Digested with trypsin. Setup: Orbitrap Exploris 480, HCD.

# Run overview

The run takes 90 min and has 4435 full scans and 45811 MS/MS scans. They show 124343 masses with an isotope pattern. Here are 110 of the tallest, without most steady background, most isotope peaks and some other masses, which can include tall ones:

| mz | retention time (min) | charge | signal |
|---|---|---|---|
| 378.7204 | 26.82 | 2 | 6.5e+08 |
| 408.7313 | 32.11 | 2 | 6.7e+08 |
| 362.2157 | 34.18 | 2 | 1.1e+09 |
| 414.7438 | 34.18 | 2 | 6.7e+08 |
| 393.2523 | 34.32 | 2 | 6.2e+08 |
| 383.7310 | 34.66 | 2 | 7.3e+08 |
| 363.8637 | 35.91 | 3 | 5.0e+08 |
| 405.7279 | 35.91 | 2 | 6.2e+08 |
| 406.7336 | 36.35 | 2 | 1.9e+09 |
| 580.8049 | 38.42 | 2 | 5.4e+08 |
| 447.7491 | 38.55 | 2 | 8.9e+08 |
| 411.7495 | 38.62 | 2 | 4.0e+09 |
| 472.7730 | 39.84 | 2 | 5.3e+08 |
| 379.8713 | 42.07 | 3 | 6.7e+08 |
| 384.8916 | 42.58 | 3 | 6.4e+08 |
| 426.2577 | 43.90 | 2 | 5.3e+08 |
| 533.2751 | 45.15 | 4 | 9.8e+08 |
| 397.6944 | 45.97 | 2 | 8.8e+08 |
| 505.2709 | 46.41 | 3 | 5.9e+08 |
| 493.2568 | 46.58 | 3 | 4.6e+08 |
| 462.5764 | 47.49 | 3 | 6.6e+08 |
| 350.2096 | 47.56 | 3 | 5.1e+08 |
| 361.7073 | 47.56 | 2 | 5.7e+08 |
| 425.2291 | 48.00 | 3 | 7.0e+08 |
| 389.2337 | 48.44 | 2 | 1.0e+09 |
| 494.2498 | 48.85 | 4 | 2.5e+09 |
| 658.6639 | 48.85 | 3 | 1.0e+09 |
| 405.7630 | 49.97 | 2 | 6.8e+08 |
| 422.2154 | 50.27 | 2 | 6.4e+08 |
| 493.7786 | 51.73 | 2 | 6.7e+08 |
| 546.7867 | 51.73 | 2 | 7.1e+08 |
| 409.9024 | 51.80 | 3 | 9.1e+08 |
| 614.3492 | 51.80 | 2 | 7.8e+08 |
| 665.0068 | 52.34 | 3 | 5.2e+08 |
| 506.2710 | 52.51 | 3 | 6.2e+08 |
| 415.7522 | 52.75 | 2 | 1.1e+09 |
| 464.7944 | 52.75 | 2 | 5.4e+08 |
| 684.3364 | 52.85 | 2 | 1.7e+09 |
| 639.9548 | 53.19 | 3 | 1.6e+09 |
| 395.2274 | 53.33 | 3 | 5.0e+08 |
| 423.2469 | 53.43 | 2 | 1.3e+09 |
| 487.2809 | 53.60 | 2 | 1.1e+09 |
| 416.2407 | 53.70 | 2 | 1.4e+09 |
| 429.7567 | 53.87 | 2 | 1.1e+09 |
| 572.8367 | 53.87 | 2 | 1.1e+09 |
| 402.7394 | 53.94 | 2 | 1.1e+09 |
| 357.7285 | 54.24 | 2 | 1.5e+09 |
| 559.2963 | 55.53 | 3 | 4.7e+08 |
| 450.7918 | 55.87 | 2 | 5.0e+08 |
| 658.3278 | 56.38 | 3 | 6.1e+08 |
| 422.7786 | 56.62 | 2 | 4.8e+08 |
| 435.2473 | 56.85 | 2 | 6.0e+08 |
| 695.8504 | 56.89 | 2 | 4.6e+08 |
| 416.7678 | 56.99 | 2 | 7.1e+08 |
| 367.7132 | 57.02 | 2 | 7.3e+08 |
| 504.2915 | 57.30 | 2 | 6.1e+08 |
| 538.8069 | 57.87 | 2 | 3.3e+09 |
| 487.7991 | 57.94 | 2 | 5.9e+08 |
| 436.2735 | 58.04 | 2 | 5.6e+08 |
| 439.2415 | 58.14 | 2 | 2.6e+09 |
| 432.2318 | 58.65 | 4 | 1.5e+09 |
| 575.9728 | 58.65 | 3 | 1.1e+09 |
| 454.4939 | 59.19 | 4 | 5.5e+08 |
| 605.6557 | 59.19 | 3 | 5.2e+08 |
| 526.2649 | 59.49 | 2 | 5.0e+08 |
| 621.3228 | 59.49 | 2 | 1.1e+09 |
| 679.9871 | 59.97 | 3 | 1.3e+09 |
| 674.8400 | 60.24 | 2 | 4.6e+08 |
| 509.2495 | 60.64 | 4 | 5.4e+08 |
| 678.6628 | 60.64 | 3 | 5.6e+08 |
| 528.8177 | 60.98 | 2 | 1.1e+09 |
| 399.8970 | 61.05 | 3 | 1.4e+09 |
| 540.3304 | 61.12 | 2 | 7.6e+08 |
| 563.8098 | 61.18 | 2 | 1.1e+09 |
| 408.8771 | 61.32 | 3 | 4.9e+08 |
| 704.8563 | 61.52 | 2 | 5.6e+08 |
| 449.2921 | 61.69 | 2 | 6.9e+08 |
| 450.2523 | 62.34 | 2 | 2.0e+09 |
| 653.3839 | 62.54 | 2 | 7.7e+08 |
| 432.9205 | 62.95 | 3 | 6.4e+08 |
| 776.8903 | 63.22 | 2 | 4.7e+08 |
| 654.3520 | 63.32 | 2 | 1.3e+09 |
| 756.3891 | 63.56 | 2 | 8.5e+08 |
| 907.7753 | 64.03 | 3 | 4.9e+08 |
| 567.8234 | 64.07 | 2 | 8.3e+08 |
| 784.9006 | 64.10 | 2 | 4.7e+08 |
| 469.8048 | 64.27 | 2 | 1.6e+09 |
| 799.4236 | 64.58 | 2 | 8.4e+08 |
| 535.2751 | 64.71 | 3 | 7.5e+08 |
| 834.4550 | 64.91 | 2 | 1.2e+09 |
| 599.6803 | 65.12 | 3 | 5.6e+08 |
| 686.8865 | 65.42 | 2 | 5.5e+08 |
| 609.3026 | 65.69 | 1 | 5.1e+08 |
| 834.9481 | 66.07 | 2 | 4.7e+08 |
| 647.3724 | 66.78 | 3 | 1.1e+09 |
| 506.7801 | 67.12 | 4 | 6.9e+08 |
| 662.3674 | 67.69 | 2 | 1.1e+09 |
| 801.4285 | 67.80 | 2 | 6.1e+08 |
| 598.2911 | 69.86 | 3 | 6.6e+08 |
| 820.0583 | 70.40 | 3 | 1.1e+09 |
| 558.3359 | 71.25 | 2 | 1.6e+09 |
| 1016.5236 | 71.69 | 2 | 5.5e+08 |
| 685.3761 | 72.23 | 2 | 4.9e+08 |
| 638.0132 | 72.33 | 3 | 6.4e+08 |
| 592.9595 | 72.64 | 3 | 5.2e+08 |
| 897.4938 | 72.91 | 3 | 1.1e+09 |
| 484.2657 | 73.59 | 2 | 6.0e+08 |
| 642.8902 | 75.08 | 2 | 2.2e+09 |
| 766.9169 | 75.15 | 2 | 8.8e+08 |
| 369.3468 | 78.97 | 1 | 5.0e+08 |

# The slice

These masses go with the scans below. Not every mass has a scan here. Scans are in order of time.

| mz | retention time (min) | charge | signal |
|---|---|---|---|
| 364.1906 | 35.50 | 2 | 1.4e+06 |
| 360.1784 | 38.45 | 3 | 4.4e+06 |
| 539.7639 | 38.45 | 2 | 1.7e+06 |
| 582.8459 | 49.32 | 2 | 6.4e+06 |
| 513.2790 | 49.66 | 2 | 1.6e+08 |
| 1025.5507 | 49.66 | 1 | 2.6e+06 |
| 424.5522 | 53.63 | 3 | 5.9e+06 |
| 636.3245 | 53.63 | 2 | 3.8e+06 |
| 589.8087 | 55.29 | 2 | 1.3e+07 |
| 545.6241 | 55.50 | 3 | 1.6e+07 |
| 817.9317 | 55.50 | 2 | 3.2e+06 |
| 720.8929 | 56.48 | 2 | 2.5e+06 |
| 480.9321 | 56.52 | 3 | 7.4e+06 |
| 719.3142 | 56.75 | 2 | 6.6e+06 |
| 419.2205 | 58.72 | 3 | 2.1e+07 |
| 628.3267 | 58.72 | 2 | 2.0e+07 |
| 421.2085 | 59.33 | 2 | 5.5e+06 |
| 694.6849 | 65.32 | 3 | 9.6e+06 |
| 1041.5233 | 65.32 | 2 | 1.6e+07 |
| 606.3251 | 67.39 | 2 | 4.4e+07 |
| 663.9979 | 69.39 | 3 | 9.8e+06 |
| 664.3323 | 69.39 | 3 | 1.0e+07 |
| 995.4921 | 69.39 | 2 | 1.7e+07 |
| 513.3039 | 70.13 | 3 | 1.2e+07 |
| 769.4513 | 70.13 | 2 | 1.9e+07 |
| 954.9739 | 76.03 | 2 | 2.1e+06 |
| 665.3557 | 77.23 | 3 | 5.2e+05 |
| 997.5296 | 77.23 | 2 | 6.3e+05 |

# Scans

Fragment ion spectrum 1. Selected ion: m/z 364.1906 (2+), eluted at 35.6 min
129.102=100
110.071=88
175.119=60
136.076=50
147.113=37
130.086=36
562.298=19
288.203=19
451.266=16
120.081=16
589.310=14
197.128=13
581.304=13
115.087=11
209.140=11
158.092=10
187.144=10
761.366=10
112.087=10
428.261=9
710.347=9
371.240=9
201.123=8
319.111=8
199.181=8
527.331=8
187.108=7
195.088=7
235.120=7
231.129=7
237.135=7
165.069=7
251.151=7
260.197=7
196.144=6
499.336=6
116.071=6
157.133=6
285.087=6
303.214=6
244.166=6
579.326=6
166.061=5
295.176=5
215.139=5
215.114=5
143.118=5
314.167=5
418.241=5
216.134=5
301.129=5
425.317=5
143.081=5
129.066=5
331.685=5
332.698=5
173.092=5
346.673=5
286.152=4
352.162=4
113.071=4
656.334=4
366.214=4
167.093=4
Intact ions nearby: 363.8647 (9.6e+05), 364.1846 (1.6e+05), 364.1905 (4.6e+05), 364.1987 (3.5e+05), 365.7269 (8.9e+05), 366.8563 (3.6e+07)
Interpretation: none found

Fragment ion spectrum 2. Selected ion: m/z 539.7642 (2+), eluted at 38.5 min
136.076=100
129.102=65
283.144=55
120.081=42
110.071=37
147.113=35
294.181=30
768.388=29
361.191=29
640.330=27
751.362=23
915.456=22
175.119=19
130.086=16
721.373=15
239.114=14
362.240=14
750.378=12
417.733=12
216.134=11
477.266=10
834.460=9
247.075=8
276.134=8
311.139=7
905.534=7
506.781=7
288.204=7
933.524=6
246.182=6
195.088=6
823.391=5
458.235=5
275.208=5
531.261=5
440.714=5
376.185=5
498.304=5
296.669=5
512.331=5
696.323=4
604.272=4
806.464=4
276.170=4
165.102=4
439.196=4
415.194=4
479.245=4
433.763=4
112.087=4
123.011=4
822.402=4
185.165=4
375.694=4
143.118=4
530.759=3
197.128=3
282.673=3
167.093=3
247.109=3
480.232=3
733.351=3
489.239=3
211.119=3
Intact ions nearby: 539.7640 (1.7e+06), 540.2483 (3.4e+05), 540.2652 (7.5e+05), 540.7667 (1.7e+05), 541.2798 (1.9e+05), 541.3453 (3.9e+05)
Interpretation: YFQYDSKK
Reliability: 0.99
Other contenders: -
Explained peaks: [(136.076, "Y immonium"), (129.102, "y1-H2O"), (283.144, "a2"), (120.081, "F immonium"), (147.113, "y1"), (768.388, "y6"), (640.330, "y5"), (751.362, "y6-NH3"), (915.456, "y7"), (130.086, "y1-NH3"), (362.240, "y3"), (750.378, "y6-H2O"), (216.134, "SK internal"), (477.266, "y4"), (276.134, "FQ internal"), (311.139, "b2"), (458.235, "y7++"), (275.208, "y2"), (376.185, "y6-NH3++"), (439.196, "b3"), (375.694, "y6-H2O++"), (530.759, "parent-H2O++")]

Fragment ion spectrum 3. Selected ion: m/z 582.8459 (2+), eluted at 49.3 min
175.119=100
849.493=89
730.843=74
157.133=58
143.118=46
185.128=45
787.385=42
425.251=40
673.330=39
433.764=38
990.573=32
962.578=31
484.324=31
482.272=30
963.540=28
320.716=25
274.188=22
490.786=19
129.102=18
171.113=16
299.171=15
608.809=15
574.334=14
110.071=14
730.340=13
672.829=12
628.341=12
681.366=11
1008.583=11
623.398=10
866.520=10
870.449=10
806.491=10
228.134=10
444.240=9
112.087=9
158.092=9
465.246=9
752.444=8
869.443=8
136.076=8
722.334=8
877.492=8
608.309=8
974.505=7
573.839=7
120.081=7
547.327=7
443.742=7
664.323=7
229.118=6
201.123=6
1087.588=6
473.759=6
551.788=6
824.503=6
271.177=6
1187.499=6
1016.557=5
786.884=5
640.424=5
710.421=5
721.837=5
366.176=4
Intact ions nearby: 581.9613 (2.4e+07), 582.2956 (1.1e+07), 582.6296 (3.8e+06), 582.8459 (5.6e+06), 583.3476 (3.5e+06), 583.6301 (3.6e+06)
Interpretation: ALNPERPVLR
Reliability: 0.99
Other contenders: -
Explained peaks: [(175.119, "y1"), (849.493, "y7-NH3"), (157.133, "a2"), (185.128, "b2"), (425.251, "y7-NH3++"), (433.764, "y7++"), (990.573, "b9"), (962.578, "a9"), (484.324, "y4"), (482.272, "y8-NH3++"), (963.540, "y8-NH3"), (320.716, "y5++"), (490.786, "y8++"), (299.171, "b3"), (574.334, "parent-NH3++"), (681.366, "b6"), (623.398, "y5-NH3"), (866.520, "y7"), (228.134, "LN internal"), (112.087, "R-NH3 immonium"), (158.092, "y1-NH3"), (752.444, "y6-NH3"), (877.492, "b8"), (573.839, "parent-H2O++"), (547.327, "y9++"), (271.177, "a3"), (640.424, "y5")]

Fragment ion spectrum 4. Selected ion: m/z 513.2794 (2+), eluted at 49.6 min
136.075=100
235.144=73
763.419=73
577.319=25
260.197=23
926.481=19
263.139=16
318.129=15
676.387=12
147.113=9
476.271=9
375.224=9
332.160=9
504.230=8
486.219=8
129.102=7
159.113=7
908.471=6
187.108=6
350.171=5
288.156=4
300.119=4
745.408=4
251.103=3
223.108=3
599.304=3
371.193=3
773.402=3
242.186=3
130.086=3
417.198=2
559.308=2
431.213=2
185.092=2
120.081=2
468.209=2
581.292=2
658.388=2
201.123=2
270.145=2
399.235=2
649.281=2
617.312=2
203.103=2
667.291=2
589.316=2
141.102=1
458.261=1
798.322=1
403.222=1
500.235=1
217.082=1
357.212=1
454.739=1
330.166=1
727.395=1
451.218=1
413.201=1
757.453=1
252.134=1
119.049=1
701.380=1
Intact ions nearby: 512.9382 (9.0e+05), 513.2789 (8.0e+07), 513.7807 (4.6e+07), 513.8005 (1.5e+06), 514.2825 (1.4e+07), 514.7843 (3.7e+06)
Interpretation: VYSVTTDLK
Reliability: 0.99
Other contenders: -
Explained peaks: [(136.075, "Y immonium"), (235.144, "a2"), (763.419, "y7"), (577.319, "y5"), (260.197, "y2"), (926.481, "y8"), (263.139, "b2"), (318.129, "TTD internal"), (676.387, "y6"), (147.113, "y1"), (476.271, "y4"), (375.224, "y3"), (332.160, "b3-H2O"), (129.102, "y1-H2O"), (159.113, "SV-CO internal"), (908.471, "y8-H2O"), (187.108, "SV internal"), (350.171, "b3"), (288.156, "SVT internal"), (300.119, "TTD-H2O internal"), (745.408, "y7-H2O"), (251.103, "YS internal"), (223.108, "YS-CO internal"), (242.186, "y2-H2O"), (130.086, "y1-NH3"), (417.198, "VTTD internal"), (559.308, "y5-H2O"), (431.213, "TTDL internal"), (185.092, "TT-H2O internal"), (201.123, "VT internal"), (270.145, "SVT-H2O internal"), (203.103, "TT internal"), (458.261, "y4-H2O"), (217.082, "TD internal"), (357.212, "y3-H2O"), (454.739, "y8-H2O++"), (330.166, "TDL internal"), (451.218, "YSVT internal")]

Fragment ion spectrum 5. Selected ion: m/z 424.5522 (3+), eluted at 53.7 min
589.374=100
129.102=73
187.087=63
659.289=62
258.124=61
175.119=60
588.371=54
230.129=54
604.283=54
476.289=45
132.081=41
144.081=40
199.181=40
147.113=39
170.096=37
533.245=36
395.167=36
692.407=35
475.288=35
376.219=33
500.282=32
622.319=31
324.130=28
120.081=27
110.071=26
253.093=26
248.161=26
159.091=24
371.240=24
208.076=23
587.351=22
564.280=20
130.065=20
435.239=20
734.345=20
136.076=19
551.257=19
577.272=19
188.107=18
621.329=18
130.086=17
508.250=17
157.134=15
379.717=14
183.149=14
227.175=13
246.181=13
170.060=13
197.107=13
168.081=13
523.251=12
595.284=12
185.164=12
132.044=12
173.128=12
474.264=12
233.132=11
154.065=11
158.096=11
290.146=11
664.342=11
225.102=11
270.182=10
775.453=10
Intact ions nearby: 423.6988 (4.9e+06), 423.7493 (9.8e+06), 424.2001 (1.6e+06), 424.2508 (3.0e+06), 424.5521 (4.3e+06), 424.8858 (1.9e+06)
Interpretation: DHAAISLELM(ox)R
Reliability: 0.99
Other contenders: -
Explained peaks: [(175.119, "y1"), (395.167, "b4"), (500.282, "y4-CH4SO"), (324.130, "b3"), (110.071, "H immonium"), (253.093, "b2"), (371.240, "y3-CH4SO"), (564.280, "y4"), (435.239, "y3"), (577.272, "b6-H2O"), (508.250, "b5"), (595.284, "b6")]

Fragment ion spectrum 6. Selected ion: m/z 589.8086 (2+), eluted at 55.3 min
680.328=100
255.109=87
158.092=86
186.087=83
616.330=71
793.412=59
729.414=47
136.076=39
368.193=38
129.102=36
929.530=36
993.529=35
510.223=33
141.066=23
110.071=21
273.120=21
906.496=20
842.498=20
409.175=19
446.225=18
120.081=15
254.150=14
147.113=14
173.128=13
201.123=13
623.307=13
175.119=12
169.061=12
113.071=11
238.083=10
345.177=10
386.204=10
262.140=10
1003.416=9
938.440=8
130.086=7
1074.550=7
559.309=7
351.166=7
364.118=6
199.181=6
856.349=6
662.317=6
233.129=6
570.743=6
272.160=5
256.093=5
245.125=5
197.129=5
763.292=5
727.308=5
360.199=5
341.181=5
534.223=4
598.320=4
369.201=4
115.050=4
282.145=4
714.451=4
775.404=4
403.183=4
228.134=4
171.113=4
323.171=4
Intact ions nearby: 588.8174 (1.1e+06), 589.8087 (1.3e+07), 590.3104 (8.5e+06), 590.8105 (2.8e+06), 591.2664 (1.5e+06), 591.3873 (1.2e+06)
Interpretation: QGSIM(ox)LTVDAK
Reliability: 0.40
Other contenders: QGSILM(ox)TVDAK - 0.25
The order of two neighbouring residues is in doubt.
Explained peaks under the best match: [(255.109, "b3-H2O"), (158.092, "a2"), (186.087, "b2"), (793.412, "y7"), (729.414, "y7-CH4SO"), (368.193, "b4-H2O"), (129.102, "y1-H2O"), (929.530, "y9-CH4SO"), (993.529, "y9"), (273.120, "b3"), (906.496, "y8"), (842.498, "y8-CH4SO"), (147.113, "y1"), (201.123, "y2-NH3"), (169.061, "b2-NH3"), (386.204, "b4"), (130.086, "y1-NH3"), (256.093, "b3-NH3"), (245.125, "a3"), (775.404, "y7-H2O")]

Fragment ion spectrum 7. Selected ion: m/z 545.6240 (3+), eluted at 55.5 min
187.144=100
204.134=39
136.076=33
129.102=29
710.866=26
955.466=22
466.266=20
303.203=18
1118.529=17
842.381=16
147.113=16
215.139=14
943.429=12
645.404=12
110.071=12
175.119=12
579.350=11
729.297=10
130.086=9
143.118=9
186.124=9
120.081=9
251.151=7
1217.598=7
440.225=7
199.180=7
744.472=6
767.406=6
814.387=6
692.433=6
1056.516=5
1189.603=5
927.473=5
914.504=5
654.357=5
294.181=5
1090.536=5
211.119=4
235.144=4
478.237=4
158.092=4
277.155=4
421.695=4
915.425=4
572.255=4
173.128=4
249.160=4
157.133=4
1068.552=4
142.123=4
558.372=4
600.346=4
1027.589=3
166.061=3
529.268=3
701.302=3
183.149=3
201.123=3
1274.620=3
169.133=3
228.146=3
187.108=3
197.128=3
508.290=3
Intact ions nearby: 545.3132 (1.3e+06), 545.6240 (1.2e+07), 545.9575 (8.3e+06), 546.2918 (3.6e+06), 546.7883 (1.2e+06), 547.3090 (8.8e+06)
Interpretation: TLARPDC(cam)ELIYVGK
Reliability: 0.99
Other contenders: -
Explained peaks: [(187.144, "a2"), (204.134, "y2"), (136.076, "Y immonium"), (129.102, "y1-H2O"), (710.866, "y12++"), (466.266, "y4"), (303.203, "y3"), (147.113, "y1"), (215.139, "b2"), (943.429, "b8"), (579.350, "y5"), (130.086, "y1-NH3"), (186.124, "y2-H2O"), (440.225, "ARPD internal"), (767.406, "y13++"), (814.387, "b7"), (692.433, "y6"), (1056.516, "b9"), (654.357, "b6"), (277.155, "IY internal"), (249.160, "IY-CO internal"), (228.146, "AR internal"), (187.108, "y2-NH3"), (197.128, "b2-H2O")]

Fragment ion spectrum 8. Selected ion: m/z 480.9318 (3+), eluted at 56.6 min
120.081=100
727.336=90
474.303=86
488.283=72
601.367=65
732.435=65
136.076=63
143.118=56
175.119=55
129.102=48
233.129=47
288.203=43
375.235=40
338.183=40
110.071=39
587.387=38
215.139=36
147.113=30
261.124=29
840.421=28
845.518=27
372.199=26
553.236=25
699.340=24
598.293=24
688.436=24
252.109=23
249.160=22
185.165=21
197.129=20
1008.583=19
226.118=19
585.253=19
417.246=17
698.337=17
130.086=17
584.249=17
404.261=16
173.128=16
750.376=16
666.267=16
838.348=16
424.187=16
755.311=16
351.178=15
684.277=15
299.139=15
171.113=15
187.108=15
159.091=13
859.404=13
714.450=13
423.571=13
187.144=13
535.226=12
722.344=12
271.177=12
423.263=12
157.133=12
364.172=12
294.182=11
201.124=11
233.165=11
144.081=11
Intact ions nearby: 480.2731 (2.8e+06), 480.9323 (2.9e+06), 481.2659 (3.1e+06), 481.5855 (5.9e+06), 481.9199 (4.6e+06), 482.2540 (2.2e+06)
Interpretation: SRQPEEILAEIR
Reliability: 0.99
Other contenders: -
Explained peaks: [(727.336, "b6"), (488.283, "y4"), (601.367, "y5"), (175.119, "y1"), (288.203, "y2"), (840.421, "b7"), (372.199, "b3"), (699.340, "a6"), (598.293, "b5"), (417.246, "y3"), (714.450, "y6"), (271.177, "y2-NH3"), (364.172, "b6++")]
Probable co-eluting peptide: NHVDSMATLVSIR, charge 3, m/z 481.59; its peaks: b2 252.109, b3 351.178, y3 375.235, y4 474.303, b5 553.236, y5 587.387, b6 684.277, y6 688.436, b7 755.311

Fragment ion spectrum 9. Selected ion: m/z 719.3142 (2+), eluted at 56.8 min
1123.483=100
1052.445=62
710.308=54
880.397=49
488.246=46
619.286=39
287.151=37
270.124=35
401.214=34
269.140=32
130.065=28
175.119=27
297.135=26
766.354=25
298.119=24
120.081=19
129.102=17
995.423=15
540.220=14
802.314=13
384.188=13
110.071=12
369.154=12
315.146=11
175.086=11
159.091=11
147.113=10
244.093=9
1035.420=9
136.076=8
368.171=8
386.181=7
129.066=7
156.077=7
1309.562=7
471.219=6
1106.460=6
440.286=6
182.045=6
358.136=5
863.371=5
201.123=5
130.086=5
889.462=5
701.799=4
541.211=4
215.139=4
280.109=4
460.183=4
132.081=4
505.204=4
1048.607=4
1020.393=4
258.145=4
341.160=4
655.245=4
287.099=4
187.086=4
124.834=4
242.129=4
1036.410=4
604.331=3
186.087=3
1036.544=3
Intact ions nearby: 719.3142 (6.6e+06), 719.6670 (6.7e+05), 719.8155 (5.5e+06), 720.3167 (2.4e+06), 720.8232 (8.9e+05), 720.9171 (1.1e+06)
Interpretation: QWAGDNFMSPER
Reliability: 0.99
Other contenders: -
Explained peaks: [(1123.483, "y10"), (1052.445, "y9"), (710.308, "parent-H2O++"), (880.397, "y7"), (488.246, "y4"), (619.286, "y5"), (287.151, "a2"), (401.214, "y3"), (175.119, "y1"), (297.135, "b2-H2O"), (766.354, "y6"), (298.119, "b2-NH3"), (120.081, "F immonium"), (995.423, "y8"), (540.220, "b5-H2O"), (802.314, "b7-NH3"), (384.188, "y3-NH3"), (369.154, "b3-NH3"), (315.146, "b2"), (159.091, "W immonium"), (244.093, "AGD internal"), (1035.420, "y9-NH3"), (368.171, "b3-H2O"), (386.181, "b3"), (129.066, "AG internal"), (1309.562, "y11"), (471.219, "y4-NH3"), (1106.460, "y10-NH3"), (358.136, "AGDN internal"), (863.371, "y7-NH3"), (1020.393, "b9-NH3"), (655.245, "b6-NH3"), (287.099, "GDN internal")]

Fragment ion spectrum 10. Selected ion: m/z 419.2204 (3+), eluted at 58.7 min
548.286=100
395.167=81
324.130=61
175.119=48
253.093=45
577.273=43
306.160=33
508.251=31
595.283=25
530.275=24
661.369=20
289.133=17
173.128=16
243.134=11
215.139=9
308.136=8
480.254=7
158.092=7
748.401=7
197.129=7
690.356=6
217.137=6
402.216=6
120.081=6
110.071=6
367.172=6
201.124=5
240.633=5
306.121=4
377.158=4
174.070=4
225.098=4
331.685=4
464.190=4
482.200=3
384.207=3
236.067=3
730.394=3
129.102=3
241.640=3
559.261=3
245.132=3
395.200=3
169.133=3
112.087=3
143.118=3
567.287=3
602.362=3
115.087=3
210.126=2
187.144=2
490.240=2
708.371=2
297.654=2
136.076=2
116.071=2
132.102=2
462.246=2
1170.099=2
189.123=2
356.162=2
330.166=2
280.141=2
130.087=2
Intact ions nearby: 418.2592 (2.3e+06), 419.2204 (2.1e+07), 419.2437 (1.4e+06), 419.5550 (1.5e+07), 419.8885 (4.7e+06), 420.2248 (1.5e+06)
Against scan 5, this peptide measures about 16.00 Da lighter. The peaks in common include that scan's b2, b3, b4, b5, b6 and y1. Moved by the same mass: that scan's y4 to 548.286.
Interpretation: DHAAISLELMR
Reliability: 0.99
Other contenders: -
Explained peaks: [(548.286, "y4"), (395.167, "b4"), (324.130, "b3"), (175.119, "y1"), (253.093, "b2"), (577.273, "b6-H2O"), (306.160, "y2"), (508.251, "b5"), (595.283, "b6"), (530.275, "y4-H2O"), (661.369, "y5"), (289.133, "y2-NH3"), (173.128, "IS-CO internal"), (243.134, "LE internal"), (215.139, "LE-CO internal"), (480.254, "a5"), (158.092, "y1-NH3"), (748.401, "y6"), (690.356, "b7-H2O"), (217.137, "LM-CO internal"), (402.216, "y3-NH3"), (110.071, "H immonium"), (367.172, "a4"), (201.124, "IS internal"), (306.121, "b3-H2O"), (377.158, "b4-H2O"), (225.098, "a2"), (730.394, "y6-H2O"), (245.132, "LM internal"), (112.087, "R-NH3 immonium"), (567.287, "a6"), (210.126, "y3++"), (490.240, "b5-H2O"), (708.371, "b7"), (330.166, "SLE internal"), (280.141, "HAA internal")]

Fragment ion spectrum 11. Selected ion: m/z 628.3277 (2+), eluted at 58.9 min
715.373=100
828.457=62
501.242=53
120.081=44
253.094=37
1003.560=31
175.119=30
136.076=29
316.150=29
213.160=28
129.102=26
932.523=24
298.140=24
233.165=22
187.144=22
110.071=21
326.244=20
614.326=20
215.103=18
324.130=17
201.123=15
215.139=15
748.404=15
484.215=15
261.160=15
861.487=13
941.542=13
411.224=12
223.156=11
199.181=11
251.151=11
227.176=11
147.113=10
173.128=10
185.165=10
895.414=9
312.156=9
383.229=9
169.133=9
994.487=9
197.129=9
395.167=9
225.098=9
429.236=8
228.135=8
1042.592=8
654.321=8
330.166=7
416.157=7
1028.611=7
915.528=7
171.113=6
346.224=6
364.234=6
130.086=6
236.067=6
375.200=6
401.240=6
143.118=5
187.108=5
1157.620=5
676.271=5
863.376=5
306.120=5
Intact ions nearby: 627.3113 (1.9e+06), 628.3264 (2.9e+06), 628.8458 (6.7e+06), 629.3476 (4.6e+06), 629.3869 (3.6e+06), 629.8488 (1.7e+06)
The same neutral mass as scan 10, in a different charge state and at about the same time. Shared peaks include that scan's b2, b3, b4, y1 and y6.
Interpretation: DHAAISLELMR
Reliability: 0.99
Other contenders: -
Explained peaks: [(253.094, "b2"), (1003.560, "y9"), (175.119, "y1"), (932.523, "y8"), (110.071, "H immonium"), (324.130, "b3"), (748.404, "y6"), (861.487, "y7"), (312.156, "SLE-H2O internal"), (395.167, "b4"), (225.098, "a2"), (330.166, "SLE internal"), (306.120, "b3-H2O")]
Probable co-eluting peptide: VDTLITIPNDR, charge 2, m/z 628.85; its peaks: b2 215.103, b3 316.150, b4 429.236, y4 501.242, y5 614.326, y6 715.373, y7 828.457, y8 941.542, y9 1042.592, y10 1157.620

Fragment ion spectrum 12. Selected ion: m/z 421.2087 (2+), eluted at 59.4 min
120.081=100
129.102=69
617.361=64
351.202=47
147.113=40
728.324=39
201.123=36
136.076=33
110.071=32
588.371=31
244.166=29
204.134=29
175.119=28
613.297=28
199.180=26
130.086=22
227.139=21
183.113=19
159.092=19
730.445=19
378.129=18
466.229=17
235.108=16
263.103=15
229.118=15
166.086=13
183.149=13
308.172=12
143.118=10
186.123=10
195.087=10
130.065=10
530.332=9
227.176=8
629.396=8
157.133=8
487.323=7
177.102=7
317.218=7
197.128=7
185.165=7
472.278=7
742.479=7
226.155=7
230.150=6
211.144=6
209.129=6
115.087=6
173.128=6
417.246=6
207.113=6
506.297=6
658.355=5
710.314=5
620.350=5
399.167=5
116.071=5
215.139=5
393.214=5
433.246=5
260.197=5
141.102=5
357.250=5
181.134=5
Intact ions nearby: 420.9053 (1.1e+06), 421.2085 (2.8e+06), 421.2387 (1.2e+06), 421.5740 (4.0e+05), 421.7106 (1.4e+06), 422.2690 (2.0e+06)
Interpretation: LDFDFGK
Reliability: 0.99
Other contenders: -
Explained peaks: [(120.081, "F immonium"), (129.102, "y1-H2O"), (351.202, "y3"), (147.113, "y1"), (728.324, "y6"), (201.123, "a2"), (204.134, "y2"), (613.297, "y5"), (130.086, "y1-NH3"), (378.129, "DFD internal"), (466.229, "y4"), (229.118, "b2"), (186.123, "y2-H2O"), (710.314, "y6-H2O")]

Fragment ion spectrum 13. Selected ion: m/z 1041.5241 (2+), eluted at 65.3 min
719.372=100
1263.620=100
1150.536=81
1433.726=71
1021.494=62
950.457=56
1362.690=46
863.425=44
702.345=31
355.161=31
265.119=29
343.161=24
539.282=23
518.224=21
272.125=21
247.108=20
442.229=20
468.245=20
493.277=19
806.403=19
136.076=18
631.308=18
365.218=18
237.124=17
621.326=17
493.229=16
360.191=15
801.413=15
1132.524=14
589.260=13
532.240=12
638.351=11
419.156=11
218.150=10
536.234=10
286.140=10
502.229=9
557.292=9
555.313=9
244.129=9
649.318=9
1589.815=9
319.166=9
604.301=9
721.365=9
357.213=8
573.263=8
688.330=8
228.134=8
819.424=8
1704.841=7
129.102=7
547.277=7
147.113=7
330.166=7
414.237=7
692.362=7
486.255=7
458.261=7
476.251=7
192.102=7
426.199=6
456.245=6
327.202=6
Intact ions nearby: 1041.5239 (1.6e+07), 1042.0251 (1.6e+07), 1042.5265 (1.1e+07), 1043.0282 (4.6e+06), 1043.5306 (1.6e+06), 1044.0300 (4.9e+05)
Interpretation: YTIDGVAVIEASGSPEQFAK
Reliability: 0.99
Other contenders: -
Explained peaks: [(719.372, "y6"), (1263.620, "y12"), (1150.536, "y11"), (1433.726, "y14"), (1021.494, "y10"), (950.457, "y9"), (1362.690, "y13"), (863.425, "y8"), (702.345, "b7-H2O"), (355.161, "PEQ internal"), (265.119, "b2"), (343.161, "DGVA internal"), (272.125, "DGV internal"), (247.108, "b2-H2O"), (493.277, "y4"), (806.403, "y7"), (136.076, "Y immonium"), (631.308, "b6-H2O"), (365.218, "y3"), (237.124, "a2"), (621.326, "a6"), (493.229, "b4"), (360.191, "b3-H2O"), (801.413, "b8-H2O"), (1132.524, "y11-H2O"), (532.240, "b5-H2O"), (218.150, "y2"), (286.140, "IDG internal"), (502.229, "PEQF internal"), (649.318, "b6"), (1589.815, "y16"), (573.263, "PEQFA internal"), (228.134, "GVA internal"), (819.424, "b8"), (1704.841, "y17"), (129.102, "y1-H2O"), (147.113, "y1"), (330.166, "TID internal"), (476.251, "y4-NH3"), (327.202, "GVAV internal")]

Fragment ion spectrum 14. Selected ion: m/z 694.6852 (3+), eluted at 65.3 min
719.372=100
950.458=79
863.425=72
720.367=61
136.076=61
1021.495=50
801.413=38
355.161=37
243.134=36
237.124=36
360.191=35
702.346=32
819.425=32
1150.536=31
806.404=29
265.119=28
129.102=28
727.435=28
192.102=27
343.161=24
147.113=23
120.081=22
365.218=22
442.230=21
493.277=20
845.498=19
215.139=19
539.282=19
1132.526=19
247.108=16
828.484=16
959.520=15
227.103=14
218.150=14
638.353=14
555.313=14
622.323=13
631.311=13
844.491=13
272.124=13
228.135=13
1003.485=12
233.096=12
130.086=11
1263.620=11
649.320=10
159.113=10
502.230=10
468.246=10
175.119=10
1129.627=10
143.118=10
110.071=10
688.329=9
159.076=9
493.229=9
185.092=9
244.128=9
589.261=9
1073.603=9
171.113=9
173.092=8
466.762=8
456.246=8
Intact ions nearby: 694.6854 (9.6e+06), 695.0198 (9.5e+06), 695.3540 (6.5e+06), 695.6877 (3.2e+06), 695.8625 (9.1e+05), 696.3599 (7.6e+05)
Same neutral mass as scan 13, at another charge and at about the same time. Shared peaks include scan 13's y4, y6, y7, y8, y9, y10, y11 and y12.
Interpretation: YTIDGVAVIEASGSPEQFAK
Reliability: 0.99
Other contenders: -
Explained peaks: [(719.372, "y6"), (950.458, "y9"), (863.425, "y8"), (136.076, "Y immonium"), (1021.495, "y10"), (801.413, "b8-H2O"), (355.161, "PEQ internal"), (243.134, "IE internal"), (237.124, "a2"), (360.191, "y6++"), (702.346, "b7-H2O"), (819.425, "b8"), (1150.536, "y11"), (806.404, "y7"), (265.119, "b2"), (129.102, "y1-H2O"), (343.161, "DGVA internal"), (147.113, "y1"), (120.081, "F immonium"), (365.218, "y3"), (493.277, "y4"), (215.139, "TI internal"), (1132.526, "y11-H2O"), (247.108, "b2-H2O"), (227.103, "PE internal"), (218.150, "y2"), (622.323, "y5"), (631.311, "b6-H2O"), (272.124, "DGV internal"), (228.135, "GVA internal"), (1003.485, "y10-H2O"), (130.086, "y1-NH3"), (1263.620, "y12"), (649.320, "b6"), (502.230, "PEQF internal"), (143.118, "VA-CO internal"), (159.076, "AS internal"), (493.229, "b4"), (185.092, "SP internal"), (171.113, "VA internal")]

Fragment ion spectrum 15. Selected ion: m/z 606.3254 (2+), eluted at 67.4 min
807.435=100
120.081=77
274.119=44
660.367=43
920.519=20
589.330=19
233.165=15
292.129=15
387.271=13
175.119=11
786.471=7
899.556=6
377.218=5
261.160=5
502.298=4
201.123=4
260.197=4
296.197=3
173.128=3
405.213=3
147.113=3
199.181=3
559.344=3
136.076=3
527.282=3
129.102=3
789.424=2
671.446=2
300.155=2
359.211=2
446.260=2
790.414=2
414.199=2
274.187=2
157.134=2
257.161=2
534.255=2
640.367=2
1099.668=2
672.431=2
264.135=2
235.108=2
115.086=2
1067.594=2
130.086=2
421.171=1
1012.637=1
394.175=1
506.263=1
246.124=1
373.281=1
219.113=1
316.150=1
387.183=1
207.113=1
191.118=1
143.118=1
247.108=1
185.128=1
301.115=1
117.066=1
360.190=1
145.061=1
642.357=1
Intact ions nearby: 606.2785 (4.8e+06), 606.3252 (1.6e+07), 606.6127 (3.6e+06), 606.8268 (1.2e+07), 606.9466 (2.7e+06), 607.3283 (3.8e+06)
Interpretation: GSFIFASDLVR
Reliability: 0.99
Other contenders: -
Explained peaks: [(807.435, "y7"), (120.081, "F immonium"), (274.119, "b3-H2O"), (660.367, "y6"), (920.519, "y8"), (589.330, "y5"), (233.165, "FI-CO internal"), (292.129, "b3"), (387.271, "y3"), (175.119, "y1"), (377.218, "a4"), (261.160, "FI internal"), (502.298, "y4"), (405.213, "b4"), (789.424, "y7-H2O"), (790.414, "y7-NH3"), (274.187, "y2"), (257.161, "y2-NH3"), (264.135, "a3"), (235.108, "SF internal"), (1067.594, "y9"), (421.171, "FASD internal"), (219.113, "FA internal"), (316.150, "SDL internal"), (207.113, "SF-CO internal"), (191.118, "FA-CO internal"), (117.066, "a2"), (145.061, "b2"), (642.357, "y6-H2O")]

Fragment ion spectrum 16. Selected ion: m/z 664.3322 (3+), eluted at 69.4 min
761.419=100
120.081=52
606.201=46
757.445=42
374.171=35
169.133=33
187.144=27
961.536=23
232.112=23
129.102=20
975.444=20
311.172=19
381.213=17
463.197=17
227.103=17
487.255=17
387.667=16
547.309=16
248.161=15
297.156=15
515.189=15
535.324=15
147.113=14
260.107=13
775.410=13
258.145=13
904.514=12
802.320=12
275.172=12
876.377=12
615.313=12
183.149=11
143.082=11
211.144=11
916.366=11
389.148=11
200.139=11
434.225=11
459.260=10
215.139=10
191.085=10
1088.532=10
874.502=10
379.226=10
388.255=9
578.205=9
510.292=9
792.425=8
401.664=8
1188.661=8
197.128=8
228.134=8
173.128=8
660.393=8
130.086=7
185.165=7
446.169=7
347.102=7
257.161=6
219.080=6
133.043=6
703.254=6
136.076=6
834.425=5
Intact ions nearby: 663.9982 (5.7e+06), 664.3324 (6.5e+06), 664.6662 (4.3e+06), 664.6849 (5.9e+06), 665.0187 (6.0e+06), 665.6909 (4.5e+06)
Interpretation: C(cam)VEGC(cam)PVNISIPEFIQK at M+1
Reliability: 0.99
Other contenders: -
Explained peaks: [(761.419, "y6"), (120.081, "F immonium"), (606.201, "b5"), (374.171, "PEF internal"), (169.133, "PV-CO internal"), (961.536, "y8"), (232.112, "a2"), (129.102, "y1-H2O"), (311.172, "PVN internal"), (381.213, "y6++"), (227.103, "PE internal"), (487.255, "IPEF internal"), (535.324, "y4"), (147.113, "y1"), (260.107, "b2"), (258.145, "y2-NH3"), (802.320, "b7"), (275.172, "y2"), (615.313, "PEFIQ internal"), (183.149, "IP-CO internal"), (211.144, "IP internal"), (916.366, "b8"), (389.148, "b3"), (200.139, "NI-CO internal"), (874.502, "y7"), (388.255, "y3"), (578.205, "a5"), (1188.661, "y10"), (197.128, "PV internal"), (228.134, "NI internal"), (130.086, "y1-NH3"), (446.169, "b4"), (347.102, "EGC(cam) internal"), (257.161, "y2-H2O"), (133.043, "a1"), (703.254, "b6")]

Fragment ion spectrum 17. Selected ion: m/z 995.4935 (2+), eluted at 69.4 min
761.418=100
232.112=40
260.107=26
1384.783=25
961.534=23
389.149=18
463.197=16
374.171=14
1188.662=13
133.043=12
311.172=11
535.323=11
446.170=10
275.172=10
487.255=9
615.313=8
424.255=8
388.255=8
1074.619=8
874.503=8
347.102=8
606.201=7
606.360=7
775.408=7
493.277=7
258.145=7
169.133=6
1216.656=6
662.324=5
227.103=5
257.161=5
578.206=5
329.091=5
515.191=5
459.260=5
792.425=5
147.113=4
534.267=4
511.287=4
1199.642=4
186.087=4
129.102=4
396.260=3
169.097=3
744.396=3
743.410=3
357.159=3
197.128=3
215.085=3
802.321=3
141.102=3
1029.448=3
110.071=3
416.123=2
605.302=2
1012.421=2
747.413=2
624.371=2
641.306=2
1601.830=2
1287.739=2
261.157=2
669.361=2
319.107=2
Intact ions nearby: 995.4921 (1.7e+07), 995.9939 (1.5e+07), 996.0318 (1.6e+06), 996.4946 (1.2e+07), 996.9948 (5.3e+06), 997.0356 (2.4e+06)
Interpretation: C(cam)VEGC(cam)PVNISIPEFIQK
Reliability: 0.99
Other contenders: -
Explained peaks: [(761.418, "y6"), (232.112, "a2"), (260.107, "b2"), (1384.783, "y12"), (961.534, "y8"), (389.149, "b3"), (374.171, "PEF internal"), (1188.662, "y10"), (133.043, "a1"), (311.172, "PVN internal"), (535.323, "y4"), (446.170, "b4"), (275.172, "y2"), (487.255, "IPEF internal"), (615.313, "PEFIQ internal"), (424.255, "PVNI internal"), (388.255, "y3"), (1074.619, "y9"), (874.503, "y7"), (347.102, "EGC(cam) internal"), (606.201, "b5"), (258.145, "y2-NH3"), (169.133, "PV-CO internal"), (227.103, "PE internal"), (257.161, "y2-H2O"), (578.206, "a5"), (329.091, "EGC(cam)-H2O internal"), (147.113, "y1"), (511.287, "PVNIS internal"), (129.102, "y1-H2O"), (744.396, "y6-NH3"), (743.410, "y6-H2O"), (357.159, "C(cam)PV internal"), (197.128, "PV internal"), (802.321, "b7"), (1029.448, "b9"), (1012.421, "b9-NH3"), (624.371, "PVNISI internal"), (1601.830, "y14"), (1287.739, "y11"), (261.157, "FI internal")]

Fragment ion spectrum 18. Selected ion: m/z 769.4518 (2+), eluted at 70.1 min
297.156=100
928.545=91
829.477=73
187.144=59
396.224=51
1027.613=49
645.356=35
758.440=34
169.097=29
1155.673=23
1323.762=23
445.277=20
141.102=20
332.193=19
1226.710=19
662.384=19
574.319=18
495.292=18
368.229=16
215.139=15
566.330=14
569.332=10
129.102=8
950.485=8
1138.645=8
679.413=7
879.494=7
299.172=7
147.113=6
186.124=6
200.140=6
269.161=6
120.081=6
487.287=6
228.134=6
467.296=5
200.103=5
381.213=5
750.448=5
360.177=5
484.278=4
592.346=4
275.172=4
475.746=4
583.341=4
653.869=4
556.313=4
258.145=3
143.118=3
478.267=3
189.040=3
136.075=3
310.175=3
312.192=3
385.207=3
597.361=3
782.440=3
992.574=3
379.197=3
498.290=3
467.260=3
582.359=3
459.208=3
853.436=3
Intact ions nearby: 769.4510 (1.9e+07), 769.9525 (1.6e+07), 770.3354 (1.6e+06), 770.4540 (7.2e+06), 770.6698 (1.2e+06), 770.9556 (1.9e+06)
Interpretation: TLPAQVVALAELGQK
Reliability: 0.99
Other contenders: -
Explained peaks: [(297.156, "PAQ internal"), (928.545, "y9"), (829.477, "y8"), (187.144, "a2"), (396.224, "PAQV internal"), (1027.613, "y10"), (645.356, "y6"), (758.440, "y7"), (169.097, "PA internal"), (1155.673, "y11"), (1323.762, "y13"), (445.277, "y4"), (141.102, "PA-CO internal"), (332.193, "y3"), (1226.710, "y12"), (662.384, "y13++"), (574.319, "y5"), (495.292, "PAQVV internal"), (215.139, "b2"), (566.330, "PAQVVA internal"), (569.332, "y11-H2O++"), (129.102, "y1-H2O"), (1138.645, "y11-NH3"), (299.172, "AQV internal"), (147.113, "y1"), (200.140, "QV-CO internal"), (228.134, "QV internal"), (200.103, "AQ internal"), (592.346, "b6-H2O"), (275.172, "y2"), (653.869, "y13-NH3++"), (556.313, "y5-H2O"), (258.145, "y2-NH3"), (312.192, "b3"), (385.207, "ALAE internal")]

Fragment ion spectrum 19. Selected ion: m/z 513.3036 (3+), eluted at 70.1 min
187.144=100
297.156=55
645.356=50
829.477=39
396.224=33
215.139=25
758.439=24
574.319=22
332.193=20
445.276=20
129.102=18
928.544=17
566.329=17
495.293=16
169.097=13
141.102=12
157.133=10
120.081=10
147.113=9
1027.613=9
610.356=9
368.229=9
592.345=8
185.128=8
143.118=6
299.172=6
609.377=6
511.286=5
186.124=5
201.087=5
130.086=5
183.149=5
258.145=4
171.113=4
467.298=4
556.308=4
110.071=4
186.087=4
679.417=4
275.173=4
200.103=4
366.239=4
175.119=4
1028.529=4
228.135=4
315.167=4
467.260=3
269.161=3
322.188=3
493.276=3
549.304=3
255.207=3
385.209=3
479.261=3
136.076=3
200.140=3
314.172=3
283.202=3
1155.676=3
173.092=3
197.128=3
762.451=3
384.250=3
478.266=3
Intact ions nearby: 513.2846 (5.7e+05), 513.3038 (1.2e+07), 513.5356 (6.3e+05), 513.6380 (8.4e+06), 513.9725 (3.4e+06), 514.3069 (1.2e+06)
Same neutral mass as scan 18, in a different charge state and at about the same time. Recurring here: scan 18's y4, y5, y6, y7, y8, y9, y10 and y11.
Interpretation: TLPAQVVALAELGQK
Reliability: 0.99
Other contenders: -
Explained peaks: [(187.144, "a2"), (297.156, "PAQ internal"), (645.356, "y6"), (829.477, "y8"), (396.224, "PAQV internal"), (215.139, "b2"), (758.439, "y7"), (574.319, "y5"), (332.193, "y3"), (445.276, "y4"), (129.102, "y1-H2O"), (928.544, "y9"), (566.329, "PAQVVA internal"), (495.293, "PAQVV internal"), (169.097, "PA internal"), (141.102, "PA-CO internal"), (157.133, "AL-CO internal"), (147.113, "y1"), (1027.613, "y10"), (610.356, "b6"), (592.345, "b6-H2O"), (185.128, "AL internal"), (143.118, "VA-CO internal"), (299.172, "AQV internal"), (511.286, "b5"), (201.087, "AE internal"), (130.086, "y1-NH3"), (258.145, "y2-NH3"), (171.113, "VA internal"), (556.308, "y5-H2O"), (186.087, "GQ internal"), (275.173, "y2"), (200.103, "AQ internal"), (228.135, "QV internal"), (315.167, "y3-NH3"), (493.276, "b5-H2O"), (385.209, "ALAE internal"), (200.140, "QV-CO internal"), (314.172, "LAE internal"), (1155.676, "y11"), (173.092, "AE-CO internal"), (197.128, "b2-H2O"), (762.451, "b8-H2O")]

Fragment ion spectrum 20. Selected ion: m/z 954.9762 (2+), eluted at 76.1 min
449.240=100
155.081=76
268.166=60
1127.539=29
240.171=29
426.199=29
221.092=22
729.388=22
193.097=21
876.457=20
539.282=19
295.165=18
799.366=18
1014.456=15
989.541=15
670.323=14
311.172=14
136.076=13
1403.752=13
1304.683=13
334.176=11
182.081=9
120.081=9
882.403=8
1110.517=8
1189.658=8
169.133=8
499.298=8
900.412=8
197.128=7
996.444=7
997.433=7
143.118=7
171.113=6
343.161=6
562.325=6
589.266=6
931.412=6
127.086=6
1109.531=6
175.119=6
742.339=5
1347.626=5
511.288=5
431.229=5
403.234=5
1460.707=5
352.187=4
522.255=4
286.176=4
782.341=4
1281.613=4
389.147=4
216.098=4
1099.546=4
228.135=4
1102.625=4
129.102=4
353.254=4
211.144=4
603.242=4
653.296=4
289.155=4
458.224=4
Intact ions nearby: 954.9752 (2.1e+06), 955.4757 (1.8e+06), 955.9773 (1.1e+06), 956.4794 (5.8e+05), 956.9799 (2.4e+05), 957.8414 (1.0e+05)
Interpretation: GYIPVNDLMETNLPGIY
Reliability: 0.99
Other contenders: -
Explained peaks: [(449.240, "y4"), (268.166, "LPG internal"), (426.199, "PVND internal"), (221.092, "b2"), (193.097, "a2"), (539.282, "PVNDL internal"), (295.165, "y2"), (670.323, "PVNDLM internal"), (311.172, "PVN internal"), (136.076, "Y immonium"), (334.176, "b3"), (182.081, "y1"), (343.161, "NDL internal"), (562.325, "y5"), (742.339, "b7-NH3"), (1347.626, "b12"), (431.229, "b4"), (403.234, "a4"), (1460.707, "b13"), (352.187, "y3"), (458.224, "ETNL internal")]

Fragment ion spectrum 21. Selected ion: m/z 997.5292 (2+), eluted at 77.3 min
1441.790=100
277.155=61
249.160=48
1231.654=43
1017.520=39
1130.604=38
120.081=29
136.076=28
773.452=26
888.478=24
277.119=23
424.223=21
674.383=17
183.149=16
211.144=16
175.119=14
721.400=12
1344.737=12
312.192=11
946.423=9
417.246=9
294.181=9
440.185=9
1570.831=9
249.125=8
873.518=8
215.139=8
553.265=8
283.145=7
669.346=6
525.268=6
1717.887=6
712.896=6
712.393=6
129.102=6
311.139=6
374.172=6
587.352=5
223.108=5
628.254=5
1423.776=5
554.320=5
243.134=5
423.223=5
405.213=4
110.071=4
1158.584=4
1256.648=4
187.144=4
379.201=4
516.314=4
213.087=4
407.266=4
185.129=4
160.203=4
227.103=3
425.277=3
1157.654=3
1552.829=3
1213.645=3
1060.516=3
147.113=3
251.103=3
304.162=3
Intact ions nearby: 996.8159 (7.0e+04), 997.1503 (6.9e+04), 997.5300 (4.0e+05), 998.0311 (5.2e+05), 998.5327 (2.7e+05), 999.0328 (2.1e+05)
Interpretation: LYFEPLTLEDVSAVLER
Reliability: 0.99
Other contenders: -
Explained peaks: [(1441.790, "y13"), (277.155, "b2"), (249.160, "a2"), (1231.654, "y11"), (1017.520, "y9"), (1130.604, "y10"), (120.081, "F immonium"), (136.076, "Y immonium"), (773.452, "y7"), (888.478, "y8"), (277.119, "FE internal"), (424.223, "b3"), (674.383, "y6"), (183.149, "PL-CO internal"), (211.144, "PL internal"), (175.119, "y1"), (721.400, "y13++"), (1344.737, "y12"), (312.192, "PLT internal"), (417.246, "y3"), (294.181, "PLT-H2O internal"), (440.185, "YFE internal"), (1570.831, "y14"), (249.125, "FE-CO internal"), (215.139, "LT internal"), (553.265, "b4"), (283.145, "YF-CO internal"), (669.346, "PLTLED internal"), (525.268, "a4"), (1717.887, "y15"), (712.896, "y13-H2O++ isotope"), (712.393, "y13-H2O++"), (311.139, "YF internal"), (374.172, "FEP internal"), (587.352, "y5"), (1423.776, "y13-H2O"), (554.320, "PLTLE internal"), (243.134, "LE internal"), (187.144, "LT-CO internal"), (516.314, "y4"), (227.103, "EP internal"), (425.277, "PLTL internal"), (1552.829, "y14-H2O"), (1213.645, "y11-H2O"), (304.162, "y2")]

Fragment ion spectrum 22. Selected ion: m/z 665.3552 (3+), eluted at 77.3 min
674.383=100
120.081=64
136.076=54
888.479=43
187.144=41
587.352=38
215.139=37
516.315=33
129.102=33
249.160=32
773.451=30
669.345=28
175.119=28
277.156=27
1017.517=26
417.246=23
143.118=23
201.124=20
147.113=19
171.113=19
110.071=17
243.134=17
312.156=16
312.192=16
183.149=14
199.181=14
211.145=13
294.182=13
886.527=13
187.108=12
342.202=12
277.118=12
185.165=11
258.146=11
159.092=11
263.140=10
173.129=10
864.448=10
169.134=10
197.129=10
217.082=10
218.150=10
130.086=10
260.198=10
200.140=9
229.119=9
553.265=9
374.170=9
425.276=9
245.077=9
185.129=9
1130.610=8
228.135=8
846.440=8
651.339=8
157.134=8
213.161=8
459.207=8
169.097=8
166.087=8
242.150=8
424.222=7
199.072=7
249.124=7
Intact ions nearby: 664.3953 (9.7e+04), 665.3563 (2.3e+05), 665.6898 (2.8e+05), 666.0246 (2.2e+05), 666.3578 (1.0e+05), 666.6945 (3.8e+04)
The same neutral mass as scan 21, at another charge and at about the same time. Shared peaks include that scan's y3, y4, y5, y6, y7, y8, y9 and y10.
Interpretation: LYFEPLTLEDVSAVLER
Reliability: 0.99
Other contenders: -
Explained peaks: [(674.383, "y6"), (120.081, "F immonium"), (136.076, "Y immonium"), (888.479, "y8"), (187.144, "LT-CO internal"), (587.352, "y5"), (215.139, "LT internal"), (516.315, "y4"), (249.160, "a2"), (773.451, "y7"), (669.345, "PLTLED internal"), (175.119, "y1"), (277.156, "b2"), (1017.517, "y9"), (417.246, "y3"), (143.118, "AV-CO internal"), (171.113, "AV internal"), (243.134, "LE internal"), (312.192, "PLT internal"), (183.149, "PL-CO internal"), (211.145, "PL internal"), (294.182, "y5++"), (187.108, "VS internal"), (342.202, "VLE internal"), (277.118, "FE internal"), (185.165, "VL-CO internal"), (258.146, "VSA internal"), (864.448, "b7"), (197.129, "LT-H2O internal"), (217.082, "ED-CO internal"), (553.265, "b4"), (374.170, "FEP internal"), (425.276, "PLTL internal"), (245.077, "ED internal"), (1130.610, "y10"), (846.440, "b7-H2O"), (213.161, "VL internal"), (459.207, "TLED internal"), (169.097, "VS-H2O internal"), (424.222, "b3"), (249.124, "FE-CO internal")]

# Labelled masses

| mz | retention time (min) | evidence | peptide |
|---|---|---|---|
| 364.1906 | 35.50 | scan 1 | no label |
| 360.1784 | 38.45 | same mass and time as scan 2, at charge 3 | YFQYDSKK |
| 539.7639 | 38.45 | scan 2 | YFQYDSKK |
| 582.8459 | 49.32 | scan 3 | ALNPERPVLR |
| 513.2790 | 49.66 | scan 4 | VYSVTTDLK |
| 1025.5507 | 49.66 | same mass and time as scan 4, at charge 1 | VYSVTTDLK |
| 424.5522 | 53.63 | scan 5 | DHAAISLELM(ox)R |
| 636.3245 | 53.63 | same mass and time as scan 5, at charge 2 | DHAAISLELM(ox)R |
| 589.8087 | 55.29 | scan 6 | QGSIM(ox)LTVDAK (only a guess) |
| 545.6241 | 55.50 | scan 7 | TLARPDC(cam)ELIYVGK |
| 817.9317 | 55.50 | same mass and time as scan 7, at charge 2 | TLARPDC(cam)ELIYVGK |
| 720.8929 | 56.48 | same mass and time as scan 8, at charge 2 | SRQPEEILAEIR |
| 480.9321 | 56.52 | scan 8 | SRQPEEILAEIR |
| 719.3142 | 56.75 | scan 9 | QWAGDNFMSPER |
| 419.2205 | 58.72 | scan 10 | DHAAISLELMR |
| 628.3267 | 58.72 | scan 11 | DHAAISLELMR |
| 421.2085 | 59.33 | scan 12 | LDFDFGK |
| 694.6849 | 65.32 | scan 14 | YTIDGVAVIEASGSPEQFAK |
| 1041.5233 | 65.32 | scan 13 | YTIDGVAVIEASGSPEQFAK |
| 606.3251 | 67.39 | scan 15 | GSFIFASDLVR |
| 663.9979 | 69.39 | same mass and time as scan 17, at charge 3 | C(cam)VEGC(cam)PVNISIPEFIQK |
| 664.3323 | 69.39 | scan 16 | C(cam)VEGC(cam)PVNISIPEFIQK at M+1 |
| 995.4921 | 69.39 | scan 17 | C(cam)VEGC(cam)PVNISIPEFIQK |
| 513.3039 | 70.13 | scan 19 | TLPAQVVALAELGQK |
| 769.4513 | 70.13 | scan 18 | TLPAQVVALAELGQK |
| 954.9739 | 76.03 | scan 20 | GYIPVNDLMETNLPGIY |
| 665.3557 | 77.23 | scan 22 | LYFEPLTLEDVSAVLER |
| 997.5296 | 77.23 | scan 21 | LYFEPLTLEDVSAVLER |